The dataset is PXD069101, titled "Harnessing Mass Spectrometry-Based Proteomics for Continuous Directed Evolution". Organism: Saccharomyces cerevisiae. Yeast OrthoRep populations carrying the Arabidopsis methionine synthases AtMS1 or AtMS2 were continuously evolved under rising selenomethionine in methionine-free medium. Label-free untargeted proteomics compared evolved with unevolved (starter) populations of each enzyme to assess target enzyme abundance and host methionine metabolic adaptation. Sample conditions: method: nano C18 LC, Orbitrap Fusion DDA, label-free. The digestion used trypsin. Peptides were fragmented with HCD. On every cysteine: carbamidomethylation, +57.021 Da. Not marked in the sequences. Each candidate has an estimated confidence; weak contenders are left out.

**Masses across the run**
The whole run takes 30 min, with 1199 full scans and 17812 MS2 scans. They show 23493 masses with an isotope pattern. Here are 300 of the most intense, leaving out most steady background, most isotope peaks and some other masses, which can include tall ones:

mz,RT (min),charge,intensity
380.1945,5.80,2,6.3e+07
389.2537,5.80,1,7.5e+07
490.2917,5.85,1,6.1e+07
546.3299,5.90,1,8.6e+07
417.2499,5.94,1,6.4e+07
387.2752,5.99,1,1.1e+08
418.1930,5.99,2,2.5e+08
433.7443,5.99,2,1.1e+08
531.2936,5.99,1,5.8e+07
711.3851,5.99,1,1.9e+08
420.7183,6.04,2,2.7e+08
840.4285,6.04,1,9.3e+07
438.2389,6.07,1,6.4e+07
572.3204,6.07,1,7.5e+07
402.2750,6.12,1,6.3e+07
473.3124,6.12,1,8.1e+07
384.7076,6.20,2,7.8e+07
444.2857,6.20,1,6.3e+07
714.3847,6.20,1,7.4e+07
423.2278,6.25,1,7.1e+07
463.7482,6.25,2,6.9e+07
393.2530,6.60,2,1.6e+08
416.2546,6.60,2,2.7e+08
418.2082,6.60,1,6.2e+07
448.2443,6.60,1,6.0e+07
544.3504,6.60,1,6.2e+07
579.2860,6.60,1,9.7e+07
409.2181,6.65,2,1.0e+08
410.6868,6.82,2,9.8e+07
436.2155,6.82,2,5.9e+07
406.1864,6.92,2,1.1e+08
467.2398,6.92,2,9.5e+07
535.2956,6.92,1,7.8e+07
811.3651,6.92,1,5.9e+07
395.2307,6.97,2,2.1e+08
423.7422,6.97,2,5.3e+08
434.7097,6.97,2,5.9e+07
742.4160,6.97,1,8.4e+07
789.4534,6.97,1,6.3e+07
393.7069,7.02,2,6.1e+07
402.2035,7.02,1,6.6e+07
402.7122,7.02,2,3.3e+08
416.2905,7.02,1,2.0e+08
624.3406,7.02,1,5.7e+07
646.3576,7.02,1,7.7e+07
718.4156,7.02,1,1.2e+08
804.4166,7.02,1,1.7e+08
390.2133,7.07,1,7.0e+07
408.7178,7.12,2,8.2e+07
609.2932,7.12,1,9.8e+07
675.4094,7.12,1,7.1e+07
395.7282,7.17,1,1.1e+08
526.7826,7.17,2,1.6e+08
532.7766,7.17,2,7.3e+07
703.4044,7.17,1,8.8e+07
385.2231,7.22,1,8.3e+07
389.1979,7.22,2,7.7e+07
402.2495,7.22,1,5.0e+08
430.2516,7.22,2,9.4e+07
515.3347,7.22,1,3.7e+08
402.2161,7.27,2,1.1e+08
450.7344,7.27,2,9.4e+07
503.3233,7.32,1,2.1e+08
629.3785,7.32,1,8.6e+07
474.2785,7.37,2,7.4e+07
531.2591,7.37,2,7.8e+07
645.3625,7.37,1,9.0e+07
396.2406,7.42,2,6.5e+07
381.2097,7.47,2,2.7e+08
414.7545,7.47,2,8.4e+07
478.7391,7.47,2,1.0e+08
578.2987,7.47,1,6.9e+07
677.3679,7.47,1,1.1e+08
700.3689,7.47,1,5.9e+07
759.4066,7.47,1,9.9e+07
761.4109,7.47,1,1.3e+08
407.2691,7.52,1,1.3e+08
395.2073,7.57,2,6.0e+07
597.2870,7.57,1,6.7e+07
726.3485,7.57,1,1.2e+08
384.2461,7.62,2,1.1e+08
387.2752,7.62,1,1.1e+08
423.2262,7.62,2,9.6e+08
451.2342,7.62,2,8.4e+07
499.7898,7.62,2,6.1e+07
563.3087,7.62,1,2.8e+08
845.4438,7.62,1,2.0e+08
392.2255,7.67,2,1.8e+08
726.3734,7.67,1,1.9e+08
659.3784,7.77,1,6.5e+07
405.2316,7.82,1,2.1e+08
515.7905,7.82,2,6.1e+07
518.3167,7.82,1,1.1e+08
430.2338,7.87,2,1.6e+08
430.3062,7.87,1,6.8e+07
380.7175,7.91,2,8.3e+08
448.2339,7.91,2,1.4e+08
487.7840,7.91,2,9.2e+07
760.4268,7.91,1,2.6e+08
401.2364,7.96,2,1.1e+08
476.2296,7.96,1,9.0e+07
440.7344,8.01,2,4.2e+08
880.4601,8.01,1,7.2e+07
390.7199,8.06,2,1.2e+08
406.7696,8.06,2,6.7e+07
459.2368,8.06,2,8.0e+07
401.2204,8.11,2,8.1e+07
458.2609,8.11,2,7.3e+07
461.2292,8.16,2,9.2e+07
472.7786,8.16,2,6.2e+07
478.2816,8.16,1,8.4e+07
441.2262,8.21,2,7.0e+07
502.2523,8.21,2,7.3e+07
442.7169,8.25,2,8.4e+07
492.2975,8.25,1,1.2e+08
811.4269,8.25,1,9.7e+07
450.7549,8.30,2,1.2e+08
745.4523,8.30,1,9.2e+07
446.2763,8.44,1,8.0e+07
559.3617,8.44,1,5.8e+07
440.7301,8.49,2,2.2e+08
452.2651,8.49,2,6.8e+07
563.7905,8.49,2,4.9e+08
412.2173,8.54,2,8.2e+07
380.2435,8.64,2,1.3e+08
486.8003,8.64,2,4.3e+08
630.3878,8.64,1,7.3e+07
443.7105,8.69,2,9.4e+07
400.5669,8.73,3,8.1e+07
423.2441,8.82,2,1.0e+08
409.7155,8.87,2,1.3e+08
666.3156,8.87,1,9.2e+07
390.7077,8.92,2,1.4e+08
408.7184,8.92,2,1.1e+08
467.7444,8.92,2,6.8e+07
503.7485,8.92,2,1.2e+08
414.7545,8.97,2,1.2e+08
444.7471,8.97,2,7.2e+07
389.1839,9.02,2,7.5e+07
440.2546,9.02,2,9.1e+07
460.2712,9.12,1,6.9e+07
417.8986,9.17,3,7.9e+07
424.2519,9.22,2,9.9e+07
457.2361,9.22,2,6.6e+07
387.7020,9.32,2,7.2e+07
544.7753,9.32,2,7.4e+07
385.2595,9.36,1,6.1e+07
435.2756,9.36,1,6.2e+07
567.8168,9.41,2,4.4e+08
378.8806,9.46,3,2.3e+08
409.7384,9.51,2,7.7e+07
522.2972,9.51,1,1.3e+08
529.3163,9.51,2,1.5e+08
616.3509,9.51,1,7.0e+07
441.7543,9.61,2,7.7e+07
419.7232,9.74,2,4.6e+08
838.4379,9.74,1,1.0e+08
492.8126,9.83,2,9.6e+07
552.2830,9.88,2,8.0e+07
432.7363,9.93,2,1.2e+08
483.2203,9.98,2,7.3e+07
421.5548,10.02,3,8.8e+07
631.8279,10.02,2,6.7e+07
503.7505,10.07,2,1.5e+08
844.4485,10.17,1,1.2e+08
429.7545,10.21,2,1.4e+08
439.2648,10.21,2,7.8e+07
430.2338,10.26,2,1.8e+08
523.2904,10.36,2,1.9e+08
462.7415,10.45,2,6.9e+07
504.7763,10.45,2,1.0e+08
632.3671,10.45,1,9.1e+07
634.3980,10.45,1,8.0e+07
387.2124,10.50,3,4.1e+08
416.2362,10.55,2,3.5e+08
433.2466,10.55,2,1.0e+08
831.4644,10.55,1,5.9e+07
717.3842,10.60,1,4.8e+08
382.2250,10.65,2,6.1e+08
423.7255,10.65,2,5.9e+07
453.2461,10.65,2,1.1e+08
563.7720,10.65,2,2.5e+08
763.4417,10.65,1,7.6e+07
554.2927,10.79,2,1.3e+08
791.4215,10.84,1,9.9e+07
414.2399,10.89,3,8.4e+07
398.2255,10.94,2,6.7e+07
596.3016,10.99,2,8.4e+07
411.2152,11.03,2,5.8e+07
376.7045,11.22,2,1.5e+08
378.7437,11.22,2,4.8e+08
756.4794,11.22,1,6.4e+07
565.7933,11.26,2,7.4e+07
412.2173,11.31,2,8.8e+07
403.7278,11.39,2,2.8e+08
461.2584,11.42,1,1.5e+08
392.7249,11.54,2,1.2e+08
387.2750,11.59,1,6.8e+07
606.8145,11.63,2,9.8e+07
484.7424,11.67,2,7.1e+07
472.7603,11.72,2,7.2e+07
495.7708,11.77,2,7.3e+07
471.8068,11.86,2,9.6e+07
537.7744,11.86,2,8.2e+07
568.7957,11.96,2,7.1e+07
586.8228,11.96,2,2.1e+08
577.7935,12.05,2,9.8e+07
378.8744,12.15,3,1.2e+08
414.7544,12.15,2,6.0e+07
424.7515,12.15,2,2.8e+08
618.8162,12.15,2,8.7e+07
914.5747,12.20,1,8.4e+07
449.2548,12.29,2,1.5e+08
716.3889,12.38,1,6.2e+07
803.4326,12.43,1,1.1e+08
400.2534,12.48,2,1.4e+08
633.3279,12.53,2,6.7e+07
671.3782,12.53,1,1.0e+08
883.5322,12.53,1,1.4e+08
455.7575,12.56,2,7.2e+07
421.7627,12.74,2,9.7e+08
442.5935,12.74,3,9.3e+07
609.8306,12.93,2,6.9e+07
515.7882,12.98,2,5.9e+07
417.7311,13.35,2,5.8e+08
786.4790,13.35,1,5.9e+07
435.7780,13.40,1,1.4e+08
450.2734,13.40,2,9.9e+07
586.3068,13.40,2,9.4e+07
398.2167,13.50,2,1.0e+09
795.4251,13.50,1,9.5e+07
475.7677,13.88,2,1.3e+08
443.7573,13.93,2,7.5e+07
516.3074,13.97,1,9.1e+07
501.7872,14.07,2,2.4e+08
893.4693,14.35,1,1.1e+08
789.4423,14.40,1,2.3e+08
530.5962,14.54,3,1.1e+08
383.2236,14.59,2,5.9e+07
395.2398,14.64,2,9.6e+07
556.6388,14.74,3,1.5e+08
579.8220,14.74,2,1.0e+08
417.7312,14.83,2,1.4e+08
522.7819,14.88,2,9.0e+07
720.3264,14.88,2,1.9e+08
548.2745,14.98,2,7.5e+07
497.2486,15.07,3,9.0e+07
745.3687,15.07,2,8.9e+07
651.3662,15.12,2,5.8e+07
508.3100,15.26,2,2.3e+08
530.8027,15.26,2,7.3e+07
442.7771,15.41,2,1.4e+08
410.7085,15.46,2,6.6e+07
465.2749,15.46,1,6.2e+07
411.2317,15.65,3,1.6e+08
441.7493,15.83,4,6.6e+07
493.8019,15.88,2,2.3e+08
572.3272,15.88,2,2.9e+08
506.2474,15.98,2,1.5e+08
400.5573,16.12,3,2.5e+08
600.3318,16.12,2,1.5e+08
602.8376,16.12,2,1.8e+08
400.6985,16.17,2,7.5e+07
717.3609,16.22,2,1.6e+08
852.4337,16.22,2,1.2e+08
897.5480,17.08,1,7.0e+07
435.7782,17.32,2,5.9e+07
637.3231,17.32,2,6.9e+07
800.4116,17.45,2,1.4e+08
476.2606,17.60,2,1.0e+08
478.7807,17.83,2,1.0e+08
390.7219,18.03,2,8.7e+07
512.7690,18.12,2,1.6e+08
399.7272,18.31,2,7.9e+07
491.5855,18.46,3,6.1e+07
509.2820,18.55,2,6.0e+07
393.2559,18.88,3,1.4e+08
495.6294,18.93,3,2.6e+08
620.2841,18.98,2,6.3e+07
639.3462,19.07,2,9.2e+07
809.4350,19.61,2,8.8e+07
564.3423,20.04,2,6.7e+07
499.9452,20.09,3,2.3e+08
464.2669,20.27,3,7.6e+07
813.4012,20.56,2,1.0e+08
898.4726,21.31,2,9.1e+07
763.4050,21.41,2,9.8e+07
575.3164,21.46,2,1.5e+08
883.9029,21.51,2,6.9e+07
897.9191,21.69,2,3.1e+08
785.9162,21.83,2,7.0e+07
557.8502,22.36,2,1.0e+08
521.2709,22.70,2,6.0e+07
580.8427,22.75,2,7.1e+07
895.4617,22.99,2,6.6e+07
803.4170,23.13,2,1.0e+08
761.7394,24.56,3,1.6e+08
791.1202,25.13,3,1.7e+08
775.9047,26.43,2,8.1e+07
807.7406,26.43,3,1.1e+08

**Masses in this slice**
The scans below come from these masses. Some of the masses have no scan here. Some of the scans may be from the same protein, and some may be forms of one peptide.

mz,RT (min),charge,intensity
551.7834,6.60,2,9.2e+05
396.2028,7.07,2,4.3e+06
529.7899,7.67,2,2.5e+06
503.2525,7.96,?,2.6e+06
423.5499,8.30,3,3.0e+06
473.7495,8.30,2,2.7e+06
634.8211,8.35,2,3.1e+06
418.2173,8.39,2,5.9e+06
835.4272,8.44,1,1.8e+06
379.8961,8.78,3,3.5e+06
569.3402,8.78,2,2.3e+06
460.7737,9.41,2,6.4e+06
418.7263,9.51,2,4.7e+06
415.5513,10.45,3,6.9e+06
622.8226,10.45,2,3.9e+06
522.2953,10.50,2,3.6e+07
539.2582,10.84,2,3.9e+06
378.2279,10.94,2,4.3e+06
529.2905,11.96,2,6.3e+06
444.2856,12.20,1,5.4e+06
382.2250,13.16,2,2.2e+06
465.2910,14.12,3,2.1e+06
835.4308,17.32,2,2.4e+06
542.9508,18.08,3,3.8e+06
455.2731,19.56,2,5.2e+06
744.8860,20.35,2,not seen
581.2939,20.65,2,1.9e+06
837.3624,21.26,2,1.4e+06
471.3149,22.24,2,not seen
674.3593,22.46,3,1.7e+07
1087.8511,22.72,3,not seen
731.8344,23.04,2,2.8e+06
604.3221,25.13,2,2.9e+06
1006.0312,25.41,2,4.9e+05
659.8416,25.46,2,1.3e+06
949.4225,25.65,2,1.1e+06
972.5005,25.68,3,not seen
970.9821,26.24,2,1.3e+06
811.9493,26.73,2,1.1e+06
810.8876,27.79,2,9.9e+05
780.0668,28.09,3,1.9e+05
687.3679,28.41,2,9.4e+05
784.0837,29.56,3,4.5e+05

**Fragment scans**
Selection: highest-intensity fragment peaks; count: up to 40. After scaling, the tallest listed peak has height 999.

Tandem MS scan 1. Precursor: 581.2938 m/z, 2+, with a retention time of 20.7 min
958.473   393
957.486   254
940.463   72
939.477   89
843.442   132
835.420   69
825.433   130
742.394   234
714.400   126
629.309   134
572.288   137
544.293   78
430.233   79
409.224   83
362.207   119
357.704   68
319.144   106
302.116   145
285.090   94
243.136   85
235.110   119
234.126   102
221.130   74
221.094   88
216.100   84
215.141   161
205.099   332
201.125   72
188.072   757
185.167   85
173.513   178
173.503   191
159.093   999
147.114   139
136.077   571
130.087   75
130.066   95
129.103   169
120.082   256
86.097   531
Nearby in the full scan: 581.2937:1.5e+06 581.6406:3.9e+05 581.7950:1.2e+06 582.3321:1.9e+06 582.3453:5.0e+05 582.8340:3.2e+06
Proposed peptide: YGITHGLTNW
Match confidence: confident
Source protein: Large ribosomal subunit protein uL18 (RPL5, P26321)
Fragment matches: imm L/I (86.10), imm Y (136.08), imm W (159.09), y1 (205.10), internal IT (215.14), internal TN (216.10), b2 (221.09), y2-NH3 (302.12), y2 (319.14), internal GITH (409.22), a5 (544.29), b5 (572.29), b6 (629.31), a7 (714.40), b7 (742.39), b8-H2O (825.43), b8 (843.44), b9-H2O (939.48), b9-NH3 (940.46), b9 (957.49)

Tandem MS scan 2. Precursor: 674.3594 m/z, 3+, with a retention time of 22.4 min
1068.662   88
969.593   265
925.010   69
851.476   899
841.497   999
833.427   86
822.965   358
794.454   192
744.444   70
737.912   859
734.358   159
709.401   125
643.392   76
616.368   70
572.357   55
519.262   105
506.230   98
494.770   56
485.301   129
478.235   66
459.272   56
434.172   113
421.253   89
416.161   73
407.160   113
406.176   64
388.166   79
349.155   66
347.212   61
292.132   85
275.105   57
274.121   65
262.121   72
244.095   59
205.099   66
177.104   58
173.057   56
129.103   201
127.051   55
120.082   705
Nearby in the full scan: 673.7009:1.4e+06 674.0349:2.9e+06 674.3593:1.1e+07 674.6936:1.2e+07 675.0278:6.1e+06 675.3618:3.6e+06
Proposed peptide: QYKDLLNLVVDESEIDK
Match confidence: tentative
Source protein: PX domain-containing protein LEC1 (LEC1, Q06839), if the peptide is right
Fragment matches: y1-H2O (129.10), b2-H2O (274.12), b2-NH3 (275.11), b2 (292.13), b8++ (494.77)

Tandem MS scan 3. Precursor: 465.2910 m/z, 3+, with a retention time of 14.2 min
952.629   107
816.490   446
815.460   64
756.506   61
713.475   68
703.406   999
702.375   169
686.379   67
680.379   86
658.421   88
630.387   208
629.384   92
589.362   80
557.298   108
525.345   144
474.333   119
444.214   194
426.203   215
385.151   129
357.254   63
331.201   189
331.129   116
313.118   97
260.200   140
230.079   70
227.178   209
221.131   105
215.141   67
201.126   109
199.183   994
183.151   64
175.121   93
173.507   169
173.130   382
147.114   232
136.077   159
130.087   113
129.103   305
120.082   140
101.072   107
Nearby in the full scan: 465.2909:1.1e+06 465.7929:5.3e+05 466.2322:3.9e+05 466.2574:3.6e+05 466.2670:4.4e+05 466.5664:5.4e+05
Proposed peptide: TVSGPPVGTLKPLK
Match confidence: confident
Source protein: Pentafunctional AROM polypeptide (ARO1, P08566)
Fragment matches: y1-H2O (129.10), y1-NH3 (130.09), y1 (147.11), a2 (173.13), b2 (201.13), y2 (260.20), y3 (357.25), y10++ (525.35), y7 (756.51), y9 (952.63)

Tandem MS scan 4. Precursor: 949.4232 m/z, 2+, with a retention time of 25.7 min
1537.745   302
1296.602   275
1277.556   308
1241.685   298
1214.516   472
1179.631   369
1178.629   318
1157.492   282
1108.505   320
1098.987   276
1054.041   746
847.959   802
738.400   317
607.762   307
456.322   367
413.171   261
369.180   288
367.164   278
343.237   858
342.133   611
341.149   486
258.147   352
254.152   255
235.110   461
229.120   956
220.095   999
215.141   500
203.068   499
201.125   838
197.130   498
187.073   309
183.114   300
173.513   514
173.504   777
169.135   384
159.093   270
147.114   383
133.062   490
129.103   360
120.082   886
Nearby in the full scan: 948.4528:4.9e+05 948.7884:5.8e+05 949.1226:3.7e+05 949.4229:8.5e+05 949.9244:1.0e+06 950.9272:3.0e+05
Proposed peptide: GEVTFSPYSNSGAFSFSN
Match confidence: fairly confident
Source protein: Secreted protein CSS1 (CSS1, P40442) (or a close relative)
Fragment matches: imm F (120.08), y1 (133.06), b2 (187.07), y2-NH3 (203.07), y2 (220.10), a3 (258.15), y3 (367.16), b4-H2O (369.18), y12 (1277.56)

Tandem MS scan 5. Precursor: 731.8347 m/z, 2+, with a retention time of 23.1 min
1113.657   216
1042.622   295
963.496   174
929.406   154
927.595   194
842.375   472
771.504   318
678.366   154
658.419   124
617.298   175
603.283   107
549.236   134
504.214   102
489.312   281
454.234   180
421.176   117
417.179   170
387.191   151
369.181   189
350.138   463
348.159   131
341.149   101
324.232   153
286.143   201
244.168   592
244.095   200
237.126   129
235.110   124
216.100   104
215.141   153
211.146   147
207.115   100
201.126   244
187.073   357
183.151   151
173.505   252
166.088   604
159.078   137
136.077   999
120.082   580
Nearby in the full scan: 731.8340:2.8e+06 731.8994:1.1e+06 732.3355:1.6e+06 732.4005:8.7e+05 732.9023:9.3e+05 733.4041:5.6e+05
Proposed peptide: GEVTFSPYSNSGAF
Match confidence: confident
Source protein: Secreted protein CSS1 (CSS1, P40442) (or a close relative)
Fragment matches: imm F (120.08), imm Y (136.08), a2 (159.08), y1 (166.09), b2 (187.07), internal VT (201.13), internal FS-CO (207.12), internal SGA (216.10), internal FS (235.11), y2 (237.13), b3 (286.14), internal SPY (348.16), b4-H2O (369.18), b4 (387.19), internal PYSNS (549.24), b6-H2O (603.28), y8 (842.38), y9 (929.41)

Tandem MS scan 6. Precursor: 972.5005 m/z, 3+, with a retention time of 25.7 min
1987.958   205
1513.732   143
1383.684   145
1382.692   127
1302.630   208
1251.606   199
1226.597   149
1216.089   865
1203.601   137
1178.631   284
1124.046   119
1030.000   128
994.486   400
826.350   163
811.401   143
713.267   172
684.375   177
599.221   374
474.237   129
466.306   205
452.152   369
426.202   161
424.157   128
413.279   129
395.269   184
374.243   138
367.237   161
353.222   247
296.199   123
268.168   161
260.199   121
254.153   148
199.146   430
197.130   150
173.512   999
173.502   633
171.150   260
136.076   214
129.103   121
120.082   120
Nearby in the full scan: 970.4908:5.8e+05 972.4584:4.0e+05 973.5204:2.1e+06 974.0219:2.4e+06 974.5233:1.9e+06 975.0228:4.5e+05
Proposed peptide: no peptide assigned

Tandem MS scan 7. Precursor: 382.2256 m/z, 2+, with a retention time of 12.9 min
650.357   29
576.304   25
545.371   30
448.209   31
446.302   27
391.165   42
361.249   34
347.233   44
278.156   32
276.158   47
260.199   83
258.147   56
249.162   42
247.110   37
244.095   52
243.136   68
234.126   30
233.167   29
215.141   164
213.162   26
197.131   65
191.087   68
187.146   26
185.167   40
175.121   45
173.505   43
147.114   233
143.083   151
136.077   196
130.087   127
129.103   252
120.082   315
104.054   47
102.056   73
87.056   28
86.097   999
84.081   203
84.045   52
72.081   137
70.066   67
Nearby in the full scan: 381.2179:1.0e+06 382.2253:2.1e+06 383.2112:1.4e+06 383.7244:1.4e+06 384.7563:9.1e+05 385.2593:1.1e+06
Proposed peptide: MSATLLK
Match confidence: fairly confident
Source protein: Threonine dehydratase, mitochondrial (ILV1, P00927)
Fragment matches: imm K-NH3 (84.08), imm L/I (86.10), imm M (104.05), y1-H2O (129.10), y1-NH3 (130.09), y1 (147.11), a2 (191.09), y2 (260.20), b4 (391.17), y5 (545.37)

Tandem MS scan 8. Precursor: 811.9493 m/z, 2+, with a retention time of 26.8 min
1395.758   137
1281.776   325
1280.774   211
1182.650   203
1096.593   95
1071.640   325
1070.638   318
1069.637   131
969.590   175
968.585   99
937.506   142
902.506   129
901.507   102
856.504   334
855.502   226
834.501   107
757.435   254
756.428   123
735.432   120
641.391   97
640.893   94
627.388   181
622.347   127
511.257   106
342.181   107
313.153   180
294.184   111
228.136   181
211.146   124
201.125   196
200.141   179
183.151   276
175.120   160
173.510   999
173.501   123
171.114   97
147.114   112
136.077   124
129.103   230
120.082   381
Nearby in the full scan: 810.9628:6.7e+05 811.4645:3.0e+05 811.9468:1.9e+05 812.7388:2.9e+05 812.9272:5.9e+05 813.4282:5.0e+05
Proposed peptide: NLGGVSNFVISSITSK
Match confidence: tentative
Competing matches: NIGGVSNFVISSITSK - tentative
Leucine and isoleucine cannot be told apart here.
Source protein: Dihydroxyacetone kinase 1 (DAK1, P54838)
Fragment matches for the leading candidate: imm F (120.08), y1-H2O (129.10), y1 (147.11), a2 (200.14), b2 (228.14), b4 (342.18), b6-NH3 (511.26), y6 (622.35), y7 (735.43), y8 (834.50), y11 (1182.65), y14 (1395.76)

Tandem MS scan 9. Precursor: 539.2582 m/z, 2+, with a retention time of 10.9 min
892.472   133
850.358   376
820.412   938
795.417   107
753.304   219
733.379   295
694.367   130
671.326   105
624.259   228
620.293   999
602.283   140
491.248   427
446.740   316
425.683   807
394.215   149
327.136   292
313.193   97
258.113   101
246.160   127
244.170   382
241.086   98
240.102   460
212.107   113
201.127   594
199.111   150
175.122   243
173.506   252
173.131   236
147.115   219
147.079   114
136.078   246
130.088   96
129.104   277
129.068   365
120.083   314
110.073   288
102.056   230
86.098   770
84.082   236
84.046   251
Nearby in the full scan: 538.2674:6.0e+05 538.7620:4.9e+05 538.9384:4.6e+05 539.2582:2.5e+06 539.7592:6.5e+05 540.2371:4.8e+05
Proposed peptide: EQSIENMAR
Match confidence: confident
Source protein: Diphthine methyl ester synthase (DPH5, P32469)
Fragment matches: imm E-H2O (84.05), imm L/I (86.10), a1 (102.06), internal SI-CO (173.13), y1 (175.12), internal SI (201.13), b2-H2O (240.10), b2-NH3 (241.09), y2 (246.16), b2 (258.11), b3-H2O (327.14), y4 (491.25), y5-H2O (602.28), y5 (620.29), y6 (733.38), y7 (820.41)

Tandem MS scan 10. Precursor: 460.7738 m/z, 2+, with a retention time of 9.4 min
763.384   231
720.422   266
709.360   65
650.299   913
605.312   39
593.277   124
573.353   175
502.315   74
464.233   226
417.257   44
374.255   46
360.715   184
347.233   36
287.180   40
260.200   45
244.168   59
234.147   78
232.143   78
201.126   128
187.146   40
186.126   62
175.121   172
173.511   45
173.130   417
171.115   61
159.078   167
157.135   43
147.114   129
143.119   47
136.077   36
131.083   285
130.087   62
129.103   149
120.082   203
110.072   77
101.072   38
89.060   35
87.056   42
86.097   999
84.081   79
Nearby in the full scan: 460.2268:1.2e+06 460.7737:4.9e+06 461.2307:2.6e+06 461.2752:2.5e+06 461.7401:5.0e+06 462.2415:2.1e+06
Proposed peptide: TVFERIR
Match confidence: leaning
Source protein: Uncharacterized transporter YBR287W (YBR287W, P38355), if the peptide is right
Fragment matches: imm L/I (86.10), imm F (120.08), a2 (173.13), y1 (175.12), b2 (201.13), y4++ (287.18), y5++ (360.72), y4 (573.35), y5 (720.42)

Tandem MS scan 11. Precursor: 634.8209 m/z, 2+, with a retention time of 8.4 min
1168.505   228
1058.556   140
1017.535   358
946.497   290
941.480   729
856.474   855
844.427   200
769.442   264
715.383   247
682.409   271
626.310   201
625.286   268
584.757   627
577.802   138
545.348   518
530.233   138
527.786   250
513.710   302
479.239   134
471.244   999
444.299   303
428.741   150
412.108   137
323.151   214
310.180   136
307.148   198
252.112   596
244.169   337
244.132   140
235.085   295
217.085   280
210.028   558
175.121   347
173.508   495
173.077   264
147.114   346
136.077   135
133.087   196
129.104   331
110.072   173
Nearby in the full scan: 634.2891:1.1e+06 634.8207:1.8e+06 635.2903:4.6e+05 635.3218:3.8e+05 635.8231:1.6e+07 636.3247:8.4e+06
Proposed peptide: NHASINEENLK
Match confidence: fairly confident
Source protein: Putative zinc metalloproteinase YIL108W (YIL108W, P40483)
Fragment matches: imm H (110.07), y1-H2O (129.10), y1 (147.11), b2-NH3 (235.09), b2 (252.11), b3 (323.15), y10++ (577.80), precursor-NH3++ (626.31), y8 (946.50), y9 (1017.54)

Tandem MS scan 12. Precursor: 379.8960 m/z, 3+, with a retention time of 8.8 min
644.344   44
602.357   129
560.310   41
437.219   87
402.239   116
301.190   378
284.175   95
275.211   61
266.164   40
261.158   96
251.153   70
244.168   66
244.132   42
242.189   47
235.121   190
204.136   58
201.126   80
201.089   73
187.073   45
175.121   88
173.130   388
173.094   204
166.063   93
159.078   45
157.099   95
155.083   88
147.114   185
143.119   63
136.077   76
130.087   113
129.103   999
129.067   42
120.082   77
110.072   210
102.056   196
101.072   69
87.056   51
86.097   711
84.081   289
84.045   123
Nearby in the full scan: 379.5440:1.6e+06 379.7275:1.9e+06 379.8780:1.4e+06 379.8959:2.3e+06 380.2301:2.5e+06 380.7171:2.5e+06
Proposed peptide: IHEGLAEIKK
Match confidence: fairly confident
Source protein: Argininosuccinate lyase (ARG4, P04076)
Fragment matches: imm E-H2O (84.05), imm K-NH3 (84.08), imm L/I (86.10), imm E (102.06), imm H (110.07), y1-H2O (129.10), y1-NH3 (130.09), y1 (147.11), b2 (251.15), y2 (275.21), b4 (437.22)

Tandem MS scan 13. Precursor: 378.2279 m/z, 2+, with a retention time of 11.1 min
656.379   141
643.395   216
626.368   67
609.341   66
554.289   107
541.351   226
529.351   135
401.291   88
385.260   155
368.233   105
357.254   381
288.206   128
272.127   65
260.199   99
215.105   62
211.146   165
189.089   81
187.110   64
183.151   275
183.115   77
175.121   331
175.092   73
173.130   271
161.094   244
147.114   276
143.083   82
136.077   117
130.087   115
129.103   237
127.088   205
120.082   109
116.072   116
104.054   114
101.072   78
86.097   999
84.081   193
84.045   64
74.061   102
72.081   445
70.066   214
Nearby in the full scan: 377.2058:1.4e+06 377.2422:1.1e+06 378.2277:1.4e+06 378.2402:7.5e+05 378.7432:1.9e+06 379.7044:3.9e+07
Proposed peptide: VN(deam)GVPLR
Match confidence: confident
Source protein: Large ribosomal subunit protein eL6A (RPL6A, Q02326) (or a close relative)
Fragment matches: imm P (70.07), imm V (72.08), imm L/I (86.10), y1 (175.12), internal PL-CO (183.15), a2 (187.11), internal PL (211.15), b2 (215.11), b3 (272.13), y2 (288.21), y3-NH3 (368.23), y3 (385.26), y5 (541.35), y6 (656.38)

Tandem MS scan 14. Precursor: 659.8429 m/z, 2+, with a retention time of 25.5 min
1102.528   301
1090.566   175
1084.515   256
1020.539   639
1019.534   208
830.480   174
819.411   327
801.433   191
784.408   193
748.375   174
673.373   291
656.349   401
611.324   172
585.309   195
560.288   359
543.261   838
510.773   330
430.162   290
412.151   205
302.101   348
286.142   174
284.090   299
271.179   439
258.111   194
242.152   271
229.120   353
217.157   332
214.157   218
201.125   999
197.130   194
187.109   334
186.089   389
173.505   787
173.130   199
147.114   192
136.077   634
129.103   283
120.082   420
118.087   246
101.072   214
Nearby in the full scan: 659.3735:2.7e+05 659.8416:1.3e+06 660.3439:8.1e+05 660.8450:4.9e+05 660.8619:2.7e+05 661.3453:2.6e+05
Proposed peptide: DLGTIAYYFQK
Match confidence: confident
Source protein: ATP-dependent 6-phosphofructokinase subunit alpha (PFK1, P16861)
Fragment matches: imm Q (101.07), imm F (120.08), y1-H2O (129.10), imm Y (136.08), y1 (147.11), a2 (201.13), b2 (229.12), b3 (286.14), y4 (585.31), y5 (748.38), y6 (819.41), y9 (1090.57)

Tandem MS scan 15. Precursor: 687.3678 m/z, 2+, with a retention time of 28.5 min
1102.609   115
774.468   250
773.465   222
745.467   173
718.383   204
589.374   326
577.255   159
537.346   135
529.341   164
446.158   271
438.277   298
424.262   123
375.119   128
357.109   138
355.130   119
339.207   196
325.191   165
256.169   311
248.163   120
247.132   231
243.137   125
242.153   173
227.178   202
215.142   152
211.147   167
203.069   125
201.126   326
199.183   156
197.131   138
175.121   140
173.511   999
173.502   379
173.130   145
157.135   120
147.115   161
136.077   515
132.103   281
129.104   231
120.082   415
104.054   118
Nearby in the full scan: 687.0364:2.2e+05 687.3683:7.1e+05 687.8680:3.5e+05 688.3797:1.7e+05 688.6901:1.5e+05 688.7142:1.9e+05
Proposed peptide: VGVVSILEAGDSDI
Match confidence: leaning
Source protein: Large ribosomal subunit protein eL30 (RPL30, P14120), if the peptide is right
Fragment matches: a2 (129.10), y1 (132.10), y2 (247.13), b3 (256.17), b5-H2O (424.26), b6-H2O (537.35), y6 (577.26)

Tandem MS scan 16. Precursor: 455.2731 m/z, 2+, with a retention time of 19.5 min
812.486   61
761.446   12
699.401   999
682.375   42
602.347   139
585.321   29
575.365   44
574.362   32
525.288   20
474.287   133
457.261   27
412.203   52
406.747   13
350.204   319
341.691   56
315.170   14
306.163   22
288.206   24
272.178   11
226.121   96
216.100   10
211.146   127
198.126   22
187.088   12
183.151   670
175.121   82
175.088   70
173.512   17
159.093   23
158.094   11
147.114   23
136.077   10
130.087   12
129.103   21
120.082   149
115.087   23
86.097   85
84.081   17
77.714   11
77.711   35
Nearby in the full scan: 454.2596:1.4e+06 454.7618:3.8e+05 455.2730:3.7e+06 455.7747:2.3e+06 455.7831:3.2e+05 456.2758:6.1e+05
Proposed peptide: PLPQWIR
Match confidence: confident
Source protein: Large ribosomal subunit protein eL39 (RPL39, P04650)
Fragment matches: imm L/I (86.10), y1-NH3 (158.09), imm W (159.09), y1 (175.12), a2 (183.15), internal PQ-CO (198.13), b2 (211.15), internal PQ (226.12), y2 (288.21), y5-NH3++ (341.69), y5++ (350.20), y6++ (406.75), internal PQW (412.20), y3-NH3 (457.26), y3 (474.29), internal LPQW (525.29), y4-NH3 (585.32), y4 (602.35), y5-NH3 (682.38), y5 (699.40), y6 (812.49)

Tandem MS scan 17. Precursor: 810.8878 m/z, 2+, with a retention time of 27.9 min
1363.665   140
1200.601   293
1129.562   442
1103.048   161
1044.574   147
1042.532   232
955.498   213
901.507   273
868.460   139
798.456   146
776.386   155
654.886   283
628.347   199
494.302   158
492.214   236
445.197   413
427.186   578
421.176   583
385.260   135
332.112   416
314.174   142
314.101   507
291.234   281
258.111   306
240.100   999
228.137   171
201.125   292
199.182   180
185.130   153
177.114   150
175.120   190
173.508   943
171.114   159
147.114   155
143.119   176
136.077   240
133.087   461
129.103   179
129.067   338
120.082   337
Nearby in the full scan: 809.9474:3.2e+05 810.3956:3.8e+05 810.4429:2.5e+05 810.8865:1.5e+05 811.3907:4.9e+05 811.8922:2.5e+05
Proposed peptide: (ac)-SQYASSSSWTSFLK
Match confidence: confident
Source protein: Oxysterol-binding protein homolog 4 (KES1, P35844)
Fragment matches: imm F (120.08), y1-H2O (129.10), imm Y (136.08), y1 (147.11), b2-H2O (240.10), b2 (258.11), b3 (421.18), b4 (492.21), y4 (494.30), y7 (868.46), y8 (955.50), y9 (1042.53), y10 (1129.56), y11 (1200.60), y12 (1363.67)

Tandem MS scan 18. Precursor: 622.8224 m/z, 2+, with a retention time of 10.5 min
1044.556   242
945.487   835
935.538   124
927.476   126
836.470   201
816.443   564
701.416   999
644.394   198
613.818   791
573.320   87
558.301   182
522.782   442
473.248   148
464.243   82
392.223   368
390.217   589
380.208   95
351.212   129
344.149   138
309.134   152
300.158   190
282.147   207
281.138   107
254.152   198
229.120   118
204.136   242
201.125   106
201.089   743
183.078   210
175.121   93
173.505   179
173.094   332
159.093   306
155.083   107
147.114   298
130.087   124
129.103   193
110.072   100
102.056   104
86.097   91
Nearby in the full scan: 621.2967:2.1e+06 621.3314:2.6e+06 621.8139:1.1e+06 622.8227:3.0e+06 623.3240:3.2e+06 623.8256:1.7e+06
Proposed peptide: EAVEDGPRPFK
Match confidence: confident
Source protein: Large ribosomal subunit protein uL18 (RPL5, P26321)
Fragment matches: a1 (102.06), y1-H2O (129.10), y1-NH3 (130.09), y1 (147.11), internal GP (155.08), a2 (173.09), b2-H2O (183.08), b2 (201.09), internal VE-CO (201.13), internal VE (229.12), b3-H2O (282.15), b3 (300.16), internal VED (344.15), y6++ (351.21), y8-H2O++ (464.24), y8++ (473.25), y9++ (522.78), y10++ (558.30), precursor-H2O++ (613.82), y5 (644.39), y6 (701.42), y7 (816.44), y8-H2O (927.48), y8 (945.49), y9 (1044.56)

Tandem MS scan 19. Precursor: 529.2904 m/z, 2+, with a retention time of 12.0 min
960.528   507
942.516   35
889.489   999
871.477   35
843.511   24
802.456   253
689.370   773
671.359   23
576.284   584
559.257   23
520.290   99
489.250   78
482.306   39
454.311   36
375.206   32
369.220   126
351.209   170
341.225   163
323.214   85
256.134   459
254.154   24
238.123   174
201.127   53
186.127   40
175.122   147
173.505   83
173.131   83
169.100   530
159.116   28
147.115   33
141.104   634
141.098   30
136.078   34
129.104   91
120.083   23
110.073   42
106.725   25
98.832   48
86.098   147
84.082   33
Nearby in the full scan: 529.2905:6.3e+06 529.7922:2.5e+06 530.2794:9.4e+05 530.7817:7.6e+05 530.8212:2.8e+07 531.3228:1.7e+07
Proposed peptide: PASILSNAER
Match confidence: confident
Source protein: Eukaryotic translation initiation factor 3 subunit B (PRT1, P06103)
Fragment matches: imm L/I (86.10), a2 (141.10), b2 (169.10), internal SI-CO (173.13), y1 (175.12), internal SI (201.13), b3-H2O (238.12), b3 (256.13), a4 (341.23), b4-H2O (351.21), b4 (369.22), y3 (375.21), a5 (454.31), b5 (482.31), y4 (489.25), precursor-H2O++ (520.29), y5-NH3 (559.26), y5 (576.28), y6-H2O (671.36), y6 (689.37), y7 (802.46), y8-H2O (871.48), y8 (889.49), y9-H2O (942.52), y9 (960.53)

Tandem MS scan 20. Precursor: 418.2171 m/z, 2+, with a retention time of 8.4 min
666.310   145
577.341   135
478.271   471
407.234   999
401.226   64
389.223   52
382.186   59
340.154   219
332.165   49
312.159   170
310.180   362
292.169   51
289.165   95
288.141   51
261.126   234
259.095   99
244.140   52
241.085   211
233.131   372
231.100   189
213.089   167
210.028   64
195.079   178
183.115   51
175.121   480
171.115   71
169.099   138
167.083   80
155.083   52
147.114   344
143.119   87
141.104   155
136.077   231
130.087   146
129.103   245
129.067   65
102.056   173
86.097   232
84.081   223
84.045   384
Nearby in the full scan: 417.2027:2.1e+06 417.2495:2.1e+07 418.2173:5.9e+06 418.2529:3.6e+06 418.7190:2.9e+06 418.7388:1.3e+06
Proposed peptide: EEVAPYK
Match confidence: confident
Source protein: ATP-dependent 6-phosphofructokinase subunit alpha (PFK1, P16861)
Fragment matches: imm E-H2O (84.05), imm K-NH3 (84.08), a1 (102.06), y1-H2O (129.10), y1-NH3 (130.09), imm Y (136.08), internal AP-CO (141.10), internal VA-CO (143.12), y1 (147.11), internal AP (169.10), internal VA (171.12), a2 (231.10), internal PY-CO (233.13), b2-H2O (241.09), b2 (259.10), internal PY (261.13), y2-H2O (292.17), y2 (310.18), internal APY (332.17), b3-H2O (340.15), y3-H2O (389.22), y3 (407.23), y4 (478.27), y5 (577.34)

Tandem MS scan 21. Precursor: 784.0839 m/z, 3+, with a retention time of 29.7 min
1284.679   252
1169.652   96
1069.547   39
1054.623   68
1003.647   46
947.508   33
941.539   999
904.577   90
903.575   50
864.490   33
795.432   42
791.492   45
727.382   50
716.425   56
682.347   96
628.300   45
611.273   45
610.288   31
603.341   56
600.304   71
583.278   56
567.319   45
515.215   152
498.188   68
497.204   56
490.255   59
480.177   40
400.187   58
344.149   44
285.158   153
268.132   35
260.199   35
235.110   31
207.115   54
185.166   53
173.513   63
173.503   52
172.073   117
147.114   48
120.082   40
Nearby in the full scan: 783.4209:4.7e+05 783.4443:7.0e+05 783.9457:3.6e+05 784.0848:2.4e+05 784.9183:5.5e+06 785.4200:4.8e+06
Proposed peptide: VLDEPSNHLDTTGLDALVEALK
Match confidence: tentative
Source protein: Protein GCN20 (GCN20, P43535), if the peptide is right
Fragment matches: y1 (147.11), a2 (185.17), y2 (260.20), y18++ (947.51), y20++ (1069.55)

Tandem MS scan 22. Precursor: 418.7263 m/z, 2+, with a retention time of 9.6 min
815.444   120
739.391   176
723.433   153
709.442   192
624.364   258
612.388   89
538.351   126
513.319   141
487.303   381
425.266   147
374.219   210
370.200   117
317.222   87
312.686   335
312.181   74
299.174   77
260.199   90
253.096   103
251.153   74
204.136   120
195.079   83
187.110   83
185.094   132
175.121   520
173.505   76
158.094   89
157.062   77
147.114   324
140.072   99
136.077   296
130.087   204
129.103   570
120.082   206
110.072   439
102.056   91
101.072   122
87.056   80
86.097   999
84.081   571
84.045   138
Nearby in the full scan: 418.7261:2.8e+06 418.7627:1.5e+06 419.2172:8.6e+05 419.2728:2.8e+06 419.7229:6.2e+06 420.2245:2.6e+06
Proposed peptide: PDHLQAR
Match confidence: confident
Source protein: Bifunctional purine biosynthetic protein ADE5,7 (ADE57, P07244)
Fragment matches: imm Q-NH3 (84.05), imm L/I (86.10), imm Q (101.07), imm H (110.07), y1-NH3 (158.09), y1 (175.12), a2 (185.09), b2-H2O (195.08), internal HL (251.15), internal DH (253.10), y5++ (312.69), y6++ (370.20), y3 (374.22), y4 (487.30), y5 (624.36), y6 (739.39)

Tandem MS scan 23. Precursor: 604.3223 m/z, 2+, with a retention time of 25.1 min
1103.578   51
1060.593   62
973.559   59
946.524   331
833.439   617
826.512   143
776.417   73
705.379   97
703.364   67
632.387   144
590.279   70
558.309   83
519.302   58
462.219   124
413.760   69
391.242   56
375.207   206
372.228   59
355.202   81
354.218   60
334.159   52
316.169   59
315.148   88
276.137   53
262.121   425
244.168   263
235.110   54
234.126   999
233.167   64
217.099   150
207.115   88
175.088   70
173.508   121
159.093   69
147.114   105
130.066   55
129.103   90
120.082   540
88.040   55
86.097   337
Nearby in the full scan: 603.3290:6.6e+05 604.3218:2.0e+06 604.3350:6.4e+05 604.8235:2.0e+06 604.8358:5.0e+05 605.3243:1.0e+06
Proposed peptide: NFIGAFWQPK
Match confidence: confident
Source protein: Pentafunctional AROM polypeptide (ARO1, P08566)
Fragment matches: imm L/I (86.10), imm F (120.08), y1-H2O (129.10), y1 (147.11), imm W (159.09), a2 (234.13), y2 (244.17), b2 (262.12), internal GAF (276.14), internal WQ (315.15), internal FW (334.16), y3-H2O (354.22), y3-NH3 (355.20), y3 (372.23), b3 (375.21), internal FWQ (462.22), y4 (558.31), y5 (705.38), y6 (776.42), y7 (833.44), y8 (946.52)

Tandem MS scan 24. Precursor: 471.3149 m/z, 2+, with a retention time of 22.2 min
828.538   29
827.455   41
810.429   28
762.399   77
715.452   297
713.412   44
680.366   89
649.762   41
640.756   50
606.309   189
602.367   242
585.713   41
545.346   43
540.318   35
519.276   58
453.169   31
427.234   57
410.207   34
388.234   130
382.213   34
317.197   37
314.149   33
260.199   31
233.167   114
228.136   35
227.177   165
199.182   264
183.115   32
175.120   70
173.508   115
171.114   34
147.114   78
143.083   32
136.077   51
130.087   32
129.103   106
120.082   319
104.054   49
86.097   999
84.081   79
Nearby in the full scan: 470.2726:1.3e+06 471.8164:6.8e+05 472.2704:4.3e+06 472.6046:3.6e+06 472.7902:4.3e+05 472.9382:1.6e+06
Proposed peptide: LLIGSIIGR
Match confidence: confident
Source protein: Uncharacterized transporter YBR287W (YBR287W, P38355)
Fragment matches: imm L/I (86.10), internal IG (171.11), y1 (175.12), a2 (199.18), b2 (227.18), y5 (545.35), y6 (602.37), y7 (715.45), y8 (828.54)

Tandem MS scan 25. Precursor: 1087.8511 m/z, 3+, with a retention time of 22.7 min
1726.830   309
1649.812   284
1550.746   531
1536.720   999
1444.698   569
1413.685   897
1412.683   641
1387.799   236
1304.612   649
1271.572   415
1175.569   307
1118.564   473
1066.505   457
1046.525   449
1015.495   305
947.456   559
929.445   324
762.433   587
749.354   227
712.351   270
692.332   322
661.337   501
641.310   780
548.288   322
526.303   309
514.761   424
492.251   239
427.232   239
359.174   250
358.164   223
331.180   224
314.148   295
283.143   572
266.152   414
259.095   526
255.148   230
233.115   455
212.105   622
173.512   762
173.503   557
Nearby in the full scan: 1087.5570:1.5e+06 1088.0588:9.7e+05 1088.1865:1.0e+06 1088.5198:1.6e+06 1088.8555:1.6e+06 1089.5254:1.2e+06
Proposed peptide: unidentified

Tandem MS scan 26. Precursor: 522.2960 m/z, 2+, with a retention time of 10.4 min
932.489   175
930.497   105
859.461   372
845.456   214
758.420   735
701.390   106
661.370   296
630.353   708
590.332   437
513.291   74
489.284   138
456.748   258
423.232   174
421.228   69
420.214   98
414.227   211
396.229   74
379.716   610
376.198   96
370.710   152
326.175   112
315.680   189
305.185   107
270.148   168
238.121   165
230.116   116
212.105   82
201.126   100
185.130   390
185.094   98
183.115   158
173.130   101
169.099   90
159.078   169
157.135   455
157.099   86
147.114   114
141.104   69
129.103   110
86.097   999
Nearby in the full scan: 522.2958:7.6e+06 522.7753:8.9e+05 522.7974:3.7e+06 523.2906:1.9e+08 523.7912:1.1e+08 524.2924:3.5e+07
Proposed peptide: LATGAPLDASK
Match confidence: confident
Source protein: Branched-chain-amino-acid aminotransferase, mitochondrial (BAT1, P38891)
Fragment matches: imm L/I (86.10), y1-H2O (129.10), internal AP-CO (141.10), y1 (147.11), a2 (157.14), internal TG (159.08), internal AP (169.10), b2 (185.13), internal ATG-H2O (212.11), internal ATG (230.12), y3 (305.19), y6++ (315.68), internal PLD (326.18), b5-H2O (396.23), y4 (420.21), y9-H2O++ (421.23), y10-H2O++ (456.75), precursor-H2O++ (513.29), y6 (630.35), y7 (701.39), y8 (758.42), y9 (859.46), y10 (930.50)

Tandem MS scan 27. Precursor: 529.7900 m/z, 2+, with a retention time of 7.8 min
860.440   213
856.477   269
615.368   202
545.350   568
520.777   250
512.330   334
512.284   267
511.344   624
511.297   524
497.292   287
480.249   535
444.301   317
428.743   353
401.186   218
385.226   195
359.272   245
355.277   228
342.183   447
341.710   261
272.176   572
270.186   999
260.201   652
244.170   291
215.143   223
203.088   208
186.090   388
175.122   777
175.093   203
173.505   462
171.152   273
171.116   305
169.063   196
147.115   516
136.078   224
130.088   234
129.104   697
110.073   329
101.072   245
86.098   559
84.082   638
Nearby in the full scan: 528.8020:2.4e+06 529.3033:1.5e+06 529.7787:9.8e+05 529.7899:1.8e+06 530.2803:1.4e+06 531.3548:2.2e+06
Proposed peptide: VVYEAHNVK
Match confidence: confident
Source protein: Acetyl-coenzyme A synthetase 2 (ACS2, P52910)
Fragment matches: imm K-NH3 (84.08), imm H (110.07), y1-NH3 (130.09), imm Y (136.08), y1 (147.12), a2 (171.15), y8++ (480.25), y4 (497.29), precursor-H2O++ (520.78), y7 (860.44)

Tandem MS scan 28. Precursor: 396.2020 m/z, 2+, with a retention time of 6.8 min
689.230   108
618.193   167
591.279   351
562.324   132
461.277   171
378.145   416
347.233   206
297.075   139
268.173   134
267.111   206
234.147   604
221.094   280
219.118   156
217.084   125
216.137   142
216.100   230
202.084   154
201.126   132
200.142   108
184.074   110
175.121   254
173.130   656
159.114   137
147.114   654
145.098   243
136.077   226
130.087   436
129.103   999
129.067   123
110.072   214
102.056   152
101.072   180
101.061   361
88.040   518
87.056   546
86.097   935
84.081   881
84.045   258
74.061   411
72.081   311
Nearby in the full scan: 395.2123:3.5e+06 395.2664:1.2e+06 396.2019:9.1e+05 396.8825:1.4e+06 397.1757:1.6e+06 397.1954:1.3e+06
Proposed peptide: NDTNLSK
Match confidence: confident
Source protein: Pentafunctional AROM polypeptide (ARO1, P08566)
Fragment matches: imm T (74.06), imm K-NH3 (84.08), imm L/I (86.10), a1 (87.06), imm D (88.04), y1-H2O (129.10), y1-NH3 (130.09), y1 (147.11), a2 (202.08), y2-H2O (216.14), y2 (234.15), y3 (347.23), y4 (461.28), y5 (562.32)

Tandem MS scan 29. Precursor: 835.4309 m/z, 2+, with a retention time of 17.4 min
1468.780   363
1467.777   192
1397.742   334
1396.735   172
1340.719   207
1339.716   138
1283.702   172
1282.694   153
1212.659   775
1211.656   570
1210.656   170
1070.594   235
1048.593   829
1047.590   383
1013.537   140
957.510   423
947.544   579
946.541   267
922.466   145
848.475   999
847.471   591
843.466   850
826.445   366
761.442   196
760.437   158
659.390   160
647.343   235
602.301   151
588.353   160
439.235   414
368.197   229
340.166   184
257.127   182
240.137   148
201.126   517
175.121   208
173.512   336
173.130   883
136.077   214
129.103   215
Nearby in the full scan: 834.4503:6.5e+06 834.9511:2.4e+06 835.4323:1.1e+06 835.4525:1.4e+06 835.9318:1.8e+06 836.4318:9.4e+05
Proposed peptide: GALDDQLNPVTANDVK
Match confidence: fairly confident
Source protein: ATP-dependent 6-phosphofructokinase subunit alpha (PFK1, P16861)
Fragment matches: y1-H2O (129.10), y6 (647.34), y8-NH3 (826.45), y8 (843.47), y9 (957.51), y10 (1070.59)

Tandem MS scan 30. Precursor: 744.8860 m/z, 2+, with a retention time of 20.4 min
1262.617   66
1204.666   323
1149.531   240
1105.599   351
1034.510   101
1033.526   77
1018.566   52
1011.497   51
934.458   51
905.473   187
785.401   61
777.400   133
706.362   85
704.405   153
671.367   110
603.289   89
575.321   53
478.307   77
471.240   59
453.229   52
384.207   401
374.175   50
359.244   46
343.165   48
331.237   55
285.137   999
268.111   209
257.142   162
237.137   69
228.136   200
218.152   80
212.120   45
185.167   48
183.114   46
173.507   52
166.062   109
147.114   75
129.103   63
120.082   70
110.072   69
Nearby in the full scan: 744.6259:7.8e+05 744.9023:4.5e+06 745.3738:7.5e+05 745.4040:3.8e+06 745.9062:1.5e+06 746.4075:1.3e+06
Proposed peptide: SPTGIVLMNMGGPSK
Match confidence: leaning
Source protein: Ferrochelatase, mitochondrial (HEM15, P16622), if the peptide is right
Fragment matches: y1-H2O (129.10), y1 (147.11), b4 (343.17), y9 (934.46), y10 (1033.53)

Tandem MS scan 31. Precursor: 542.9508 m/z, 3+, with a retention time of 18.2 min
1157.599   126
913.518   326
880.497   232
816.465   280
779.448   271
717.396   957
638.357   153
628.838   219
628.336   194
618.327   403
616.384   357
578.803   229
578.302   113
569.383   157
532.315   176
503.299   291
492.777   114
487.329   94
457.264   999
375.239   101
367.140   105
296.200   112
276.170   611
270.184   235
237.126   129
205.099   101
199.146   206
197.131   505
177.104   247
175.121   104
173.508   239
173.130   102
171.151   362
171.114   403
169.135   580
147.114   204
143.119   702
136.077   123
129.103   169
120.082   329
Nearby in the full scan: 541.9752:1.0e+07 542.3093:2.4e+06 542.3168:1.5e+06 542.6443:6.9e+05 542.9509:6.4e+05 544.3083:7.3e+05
Proposed peptide: DNHIWATGSITNAVK
Match confidence: tentative
Source protein: Nicotinate-nucleotide pyrophosphorylase [carboxylating] (BNA6, P43619), if the peptide is right
Fragment matches: y1-H2O (129.10), y1 (147.11), b3 (367.14), y5 (532.32)

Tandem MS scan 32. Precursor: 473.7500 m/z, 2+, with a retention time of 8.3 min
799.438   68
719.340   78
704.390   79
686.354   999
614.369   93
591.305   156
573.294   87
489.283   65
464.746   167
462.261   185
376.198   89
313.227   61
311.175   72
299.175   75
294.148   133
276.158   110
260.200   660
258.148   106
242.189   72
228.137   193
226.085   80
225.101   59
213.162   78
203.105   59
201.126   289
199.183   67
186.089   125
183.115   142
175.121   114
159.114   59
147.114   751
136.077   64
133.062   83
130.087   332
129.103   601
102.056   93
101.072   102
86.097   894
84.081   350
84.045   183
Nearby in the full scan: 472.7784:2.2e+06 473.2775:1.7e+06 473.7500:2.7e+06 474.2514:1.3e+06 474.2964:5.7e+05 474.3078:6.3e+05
Proposed peptide: QNIESVEK
Match confidence: confident
Source protein: Nuclear segregation protein BFR1 (BFR1, P38934)
Fragment matches: imm E-H2O (84.05), imm K-NH3 (84.08), imm L/I (86.10), a1 (101.07), imm E (102.06), y1-H2O (129.10), y1-NH3 (130.09), y1 (147.11), b2-H2O (225.10), b2-NH3 (226.09), y2-H2O (258.15), y2 (276.16), y4 (462.26), precursor-H2O++ (464.75), y5-H2O (573.29), y5 (591.31), y6 (704.39)

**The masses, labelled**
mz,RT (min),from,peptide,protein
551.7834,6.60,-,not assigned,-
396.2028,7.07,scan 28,NDTNLSK,ARO1
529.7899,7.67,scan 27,VVYEAHNVK,ACS2
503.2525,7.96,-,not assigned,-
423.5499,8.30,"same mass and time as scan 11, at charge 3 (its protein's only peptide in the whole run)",NHASINEENLK,YIL108W (rests on one peptide)
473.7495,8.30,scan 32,QNIESVEK,BFR1
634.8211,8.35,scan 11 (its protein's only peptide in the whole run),NHASINEENLK,YIL108W (rests on one peptide)
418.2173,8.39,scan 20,EEVAPYK,PFK1
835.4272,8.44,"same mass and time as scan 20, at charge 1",EEVAPYK,PFK1
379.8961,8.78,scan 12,IHEGLAEIKK,ARG4
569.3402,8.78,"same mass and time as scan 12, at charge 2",IHEGLAEIKK,ARG4
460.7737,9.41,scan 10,TVFERIR (uncertain),"YBR287W, if the peptide is right"
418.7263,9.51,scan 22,PDHLQAR,ADE57
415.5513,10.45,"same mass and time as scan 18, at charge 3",EAVEDGPRPFK,RPL5
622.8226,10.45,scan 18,EAVEDGPRPFK,RPL5
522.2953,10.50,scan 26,LATGAPLDASK,BAT1
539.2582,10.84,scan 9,EQSIENMAR,DPH5
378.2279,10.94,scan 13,VN(deam)GVPLR,RPL6A (or a close relative)
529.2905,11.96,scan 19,PASILSNAER,PRT1
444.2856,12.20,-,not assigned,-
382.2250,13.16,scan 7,MSATLLK,ILV1
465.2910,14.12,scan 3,TVSGPPVGTLKPLK,ARO1
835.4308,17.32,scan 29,GALDDQLNPVTANDVK,PFK1
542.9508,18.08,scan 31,DNHIWATGSITNAVK (uncertain),"BNA6, if the peptide is right"
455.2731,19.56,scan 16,PLPQWIR,RPL39
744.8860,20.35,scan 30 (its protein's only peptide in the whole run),SPTGIVLMNMGGPSK (uncertain),"HEM15, if the peptide is right (rests on one peptide)"
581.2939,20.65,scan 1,YGITHGLTNW,RPL5
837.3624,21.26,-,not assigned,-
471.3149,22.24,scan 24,LLIGSIIGR,YBR287W
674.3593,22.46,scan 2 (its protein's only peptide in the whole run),QYKDLLNLVVDESEIDK (uncertain),"LEC1, if the peptide is right (rests on one peptide)"
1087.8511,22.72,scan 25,not assigned,-
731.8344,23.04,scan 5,GEVTFSPYSNSGAF,CSS1 (or a close relative)
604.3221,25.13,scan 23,NFIGAFWQPK,ARO1
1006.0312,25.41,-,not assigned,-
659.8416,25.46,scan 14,DLGTIAYYFQK,PFK1
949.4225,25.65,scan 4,GEVTFSPYSNSGAFSFSN,CSS1 (or a close relative)
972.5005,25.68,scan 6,not assigned,-
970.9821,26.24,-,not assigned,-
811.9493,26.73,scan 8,NLGGVSNFVISSITSK (I or L uncertain),DAK1
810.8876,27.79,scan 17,(ac)-SQYASSSSWTSFLK,KES1
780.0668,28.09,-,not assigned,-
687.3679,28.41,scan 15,VGVVSILEAGDSDI (uncertain),"RPL30, if the peptide is right"
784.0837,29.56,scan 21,VLDEPSNHLDTTGLDALVEALK (uncertain),"GCN20, if the peptide is right"

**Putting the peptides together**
- Scans 1 and 18: 2 peptides of Large ribosomal subunit protein uL18 (RPL5, P26321). These scans cover residues 86-95 and 133-143 of its 297 residues.
- Scans 3, 23 and 28: 3 peptides of Pentafunctional AROM polypeptide (ARO1, P08566). These scans cover residues 42-48, 157-166 and 709-722 of its 1588 residues.
- Scans 4 and 5: 2 peptides of Secreted protein CSS1 (CSS1, P40442). These scans cover residues 421-438 of its 995 residues. Each could also come from a close relative.
- Scans 14, 20 and 29: 3 peptides of ATP-dependent 6-phosphofructokinase subunit alpha (PFK1, P16861). These scans cover residues 338-344, 456-471 and 671-681 of its 987 residues.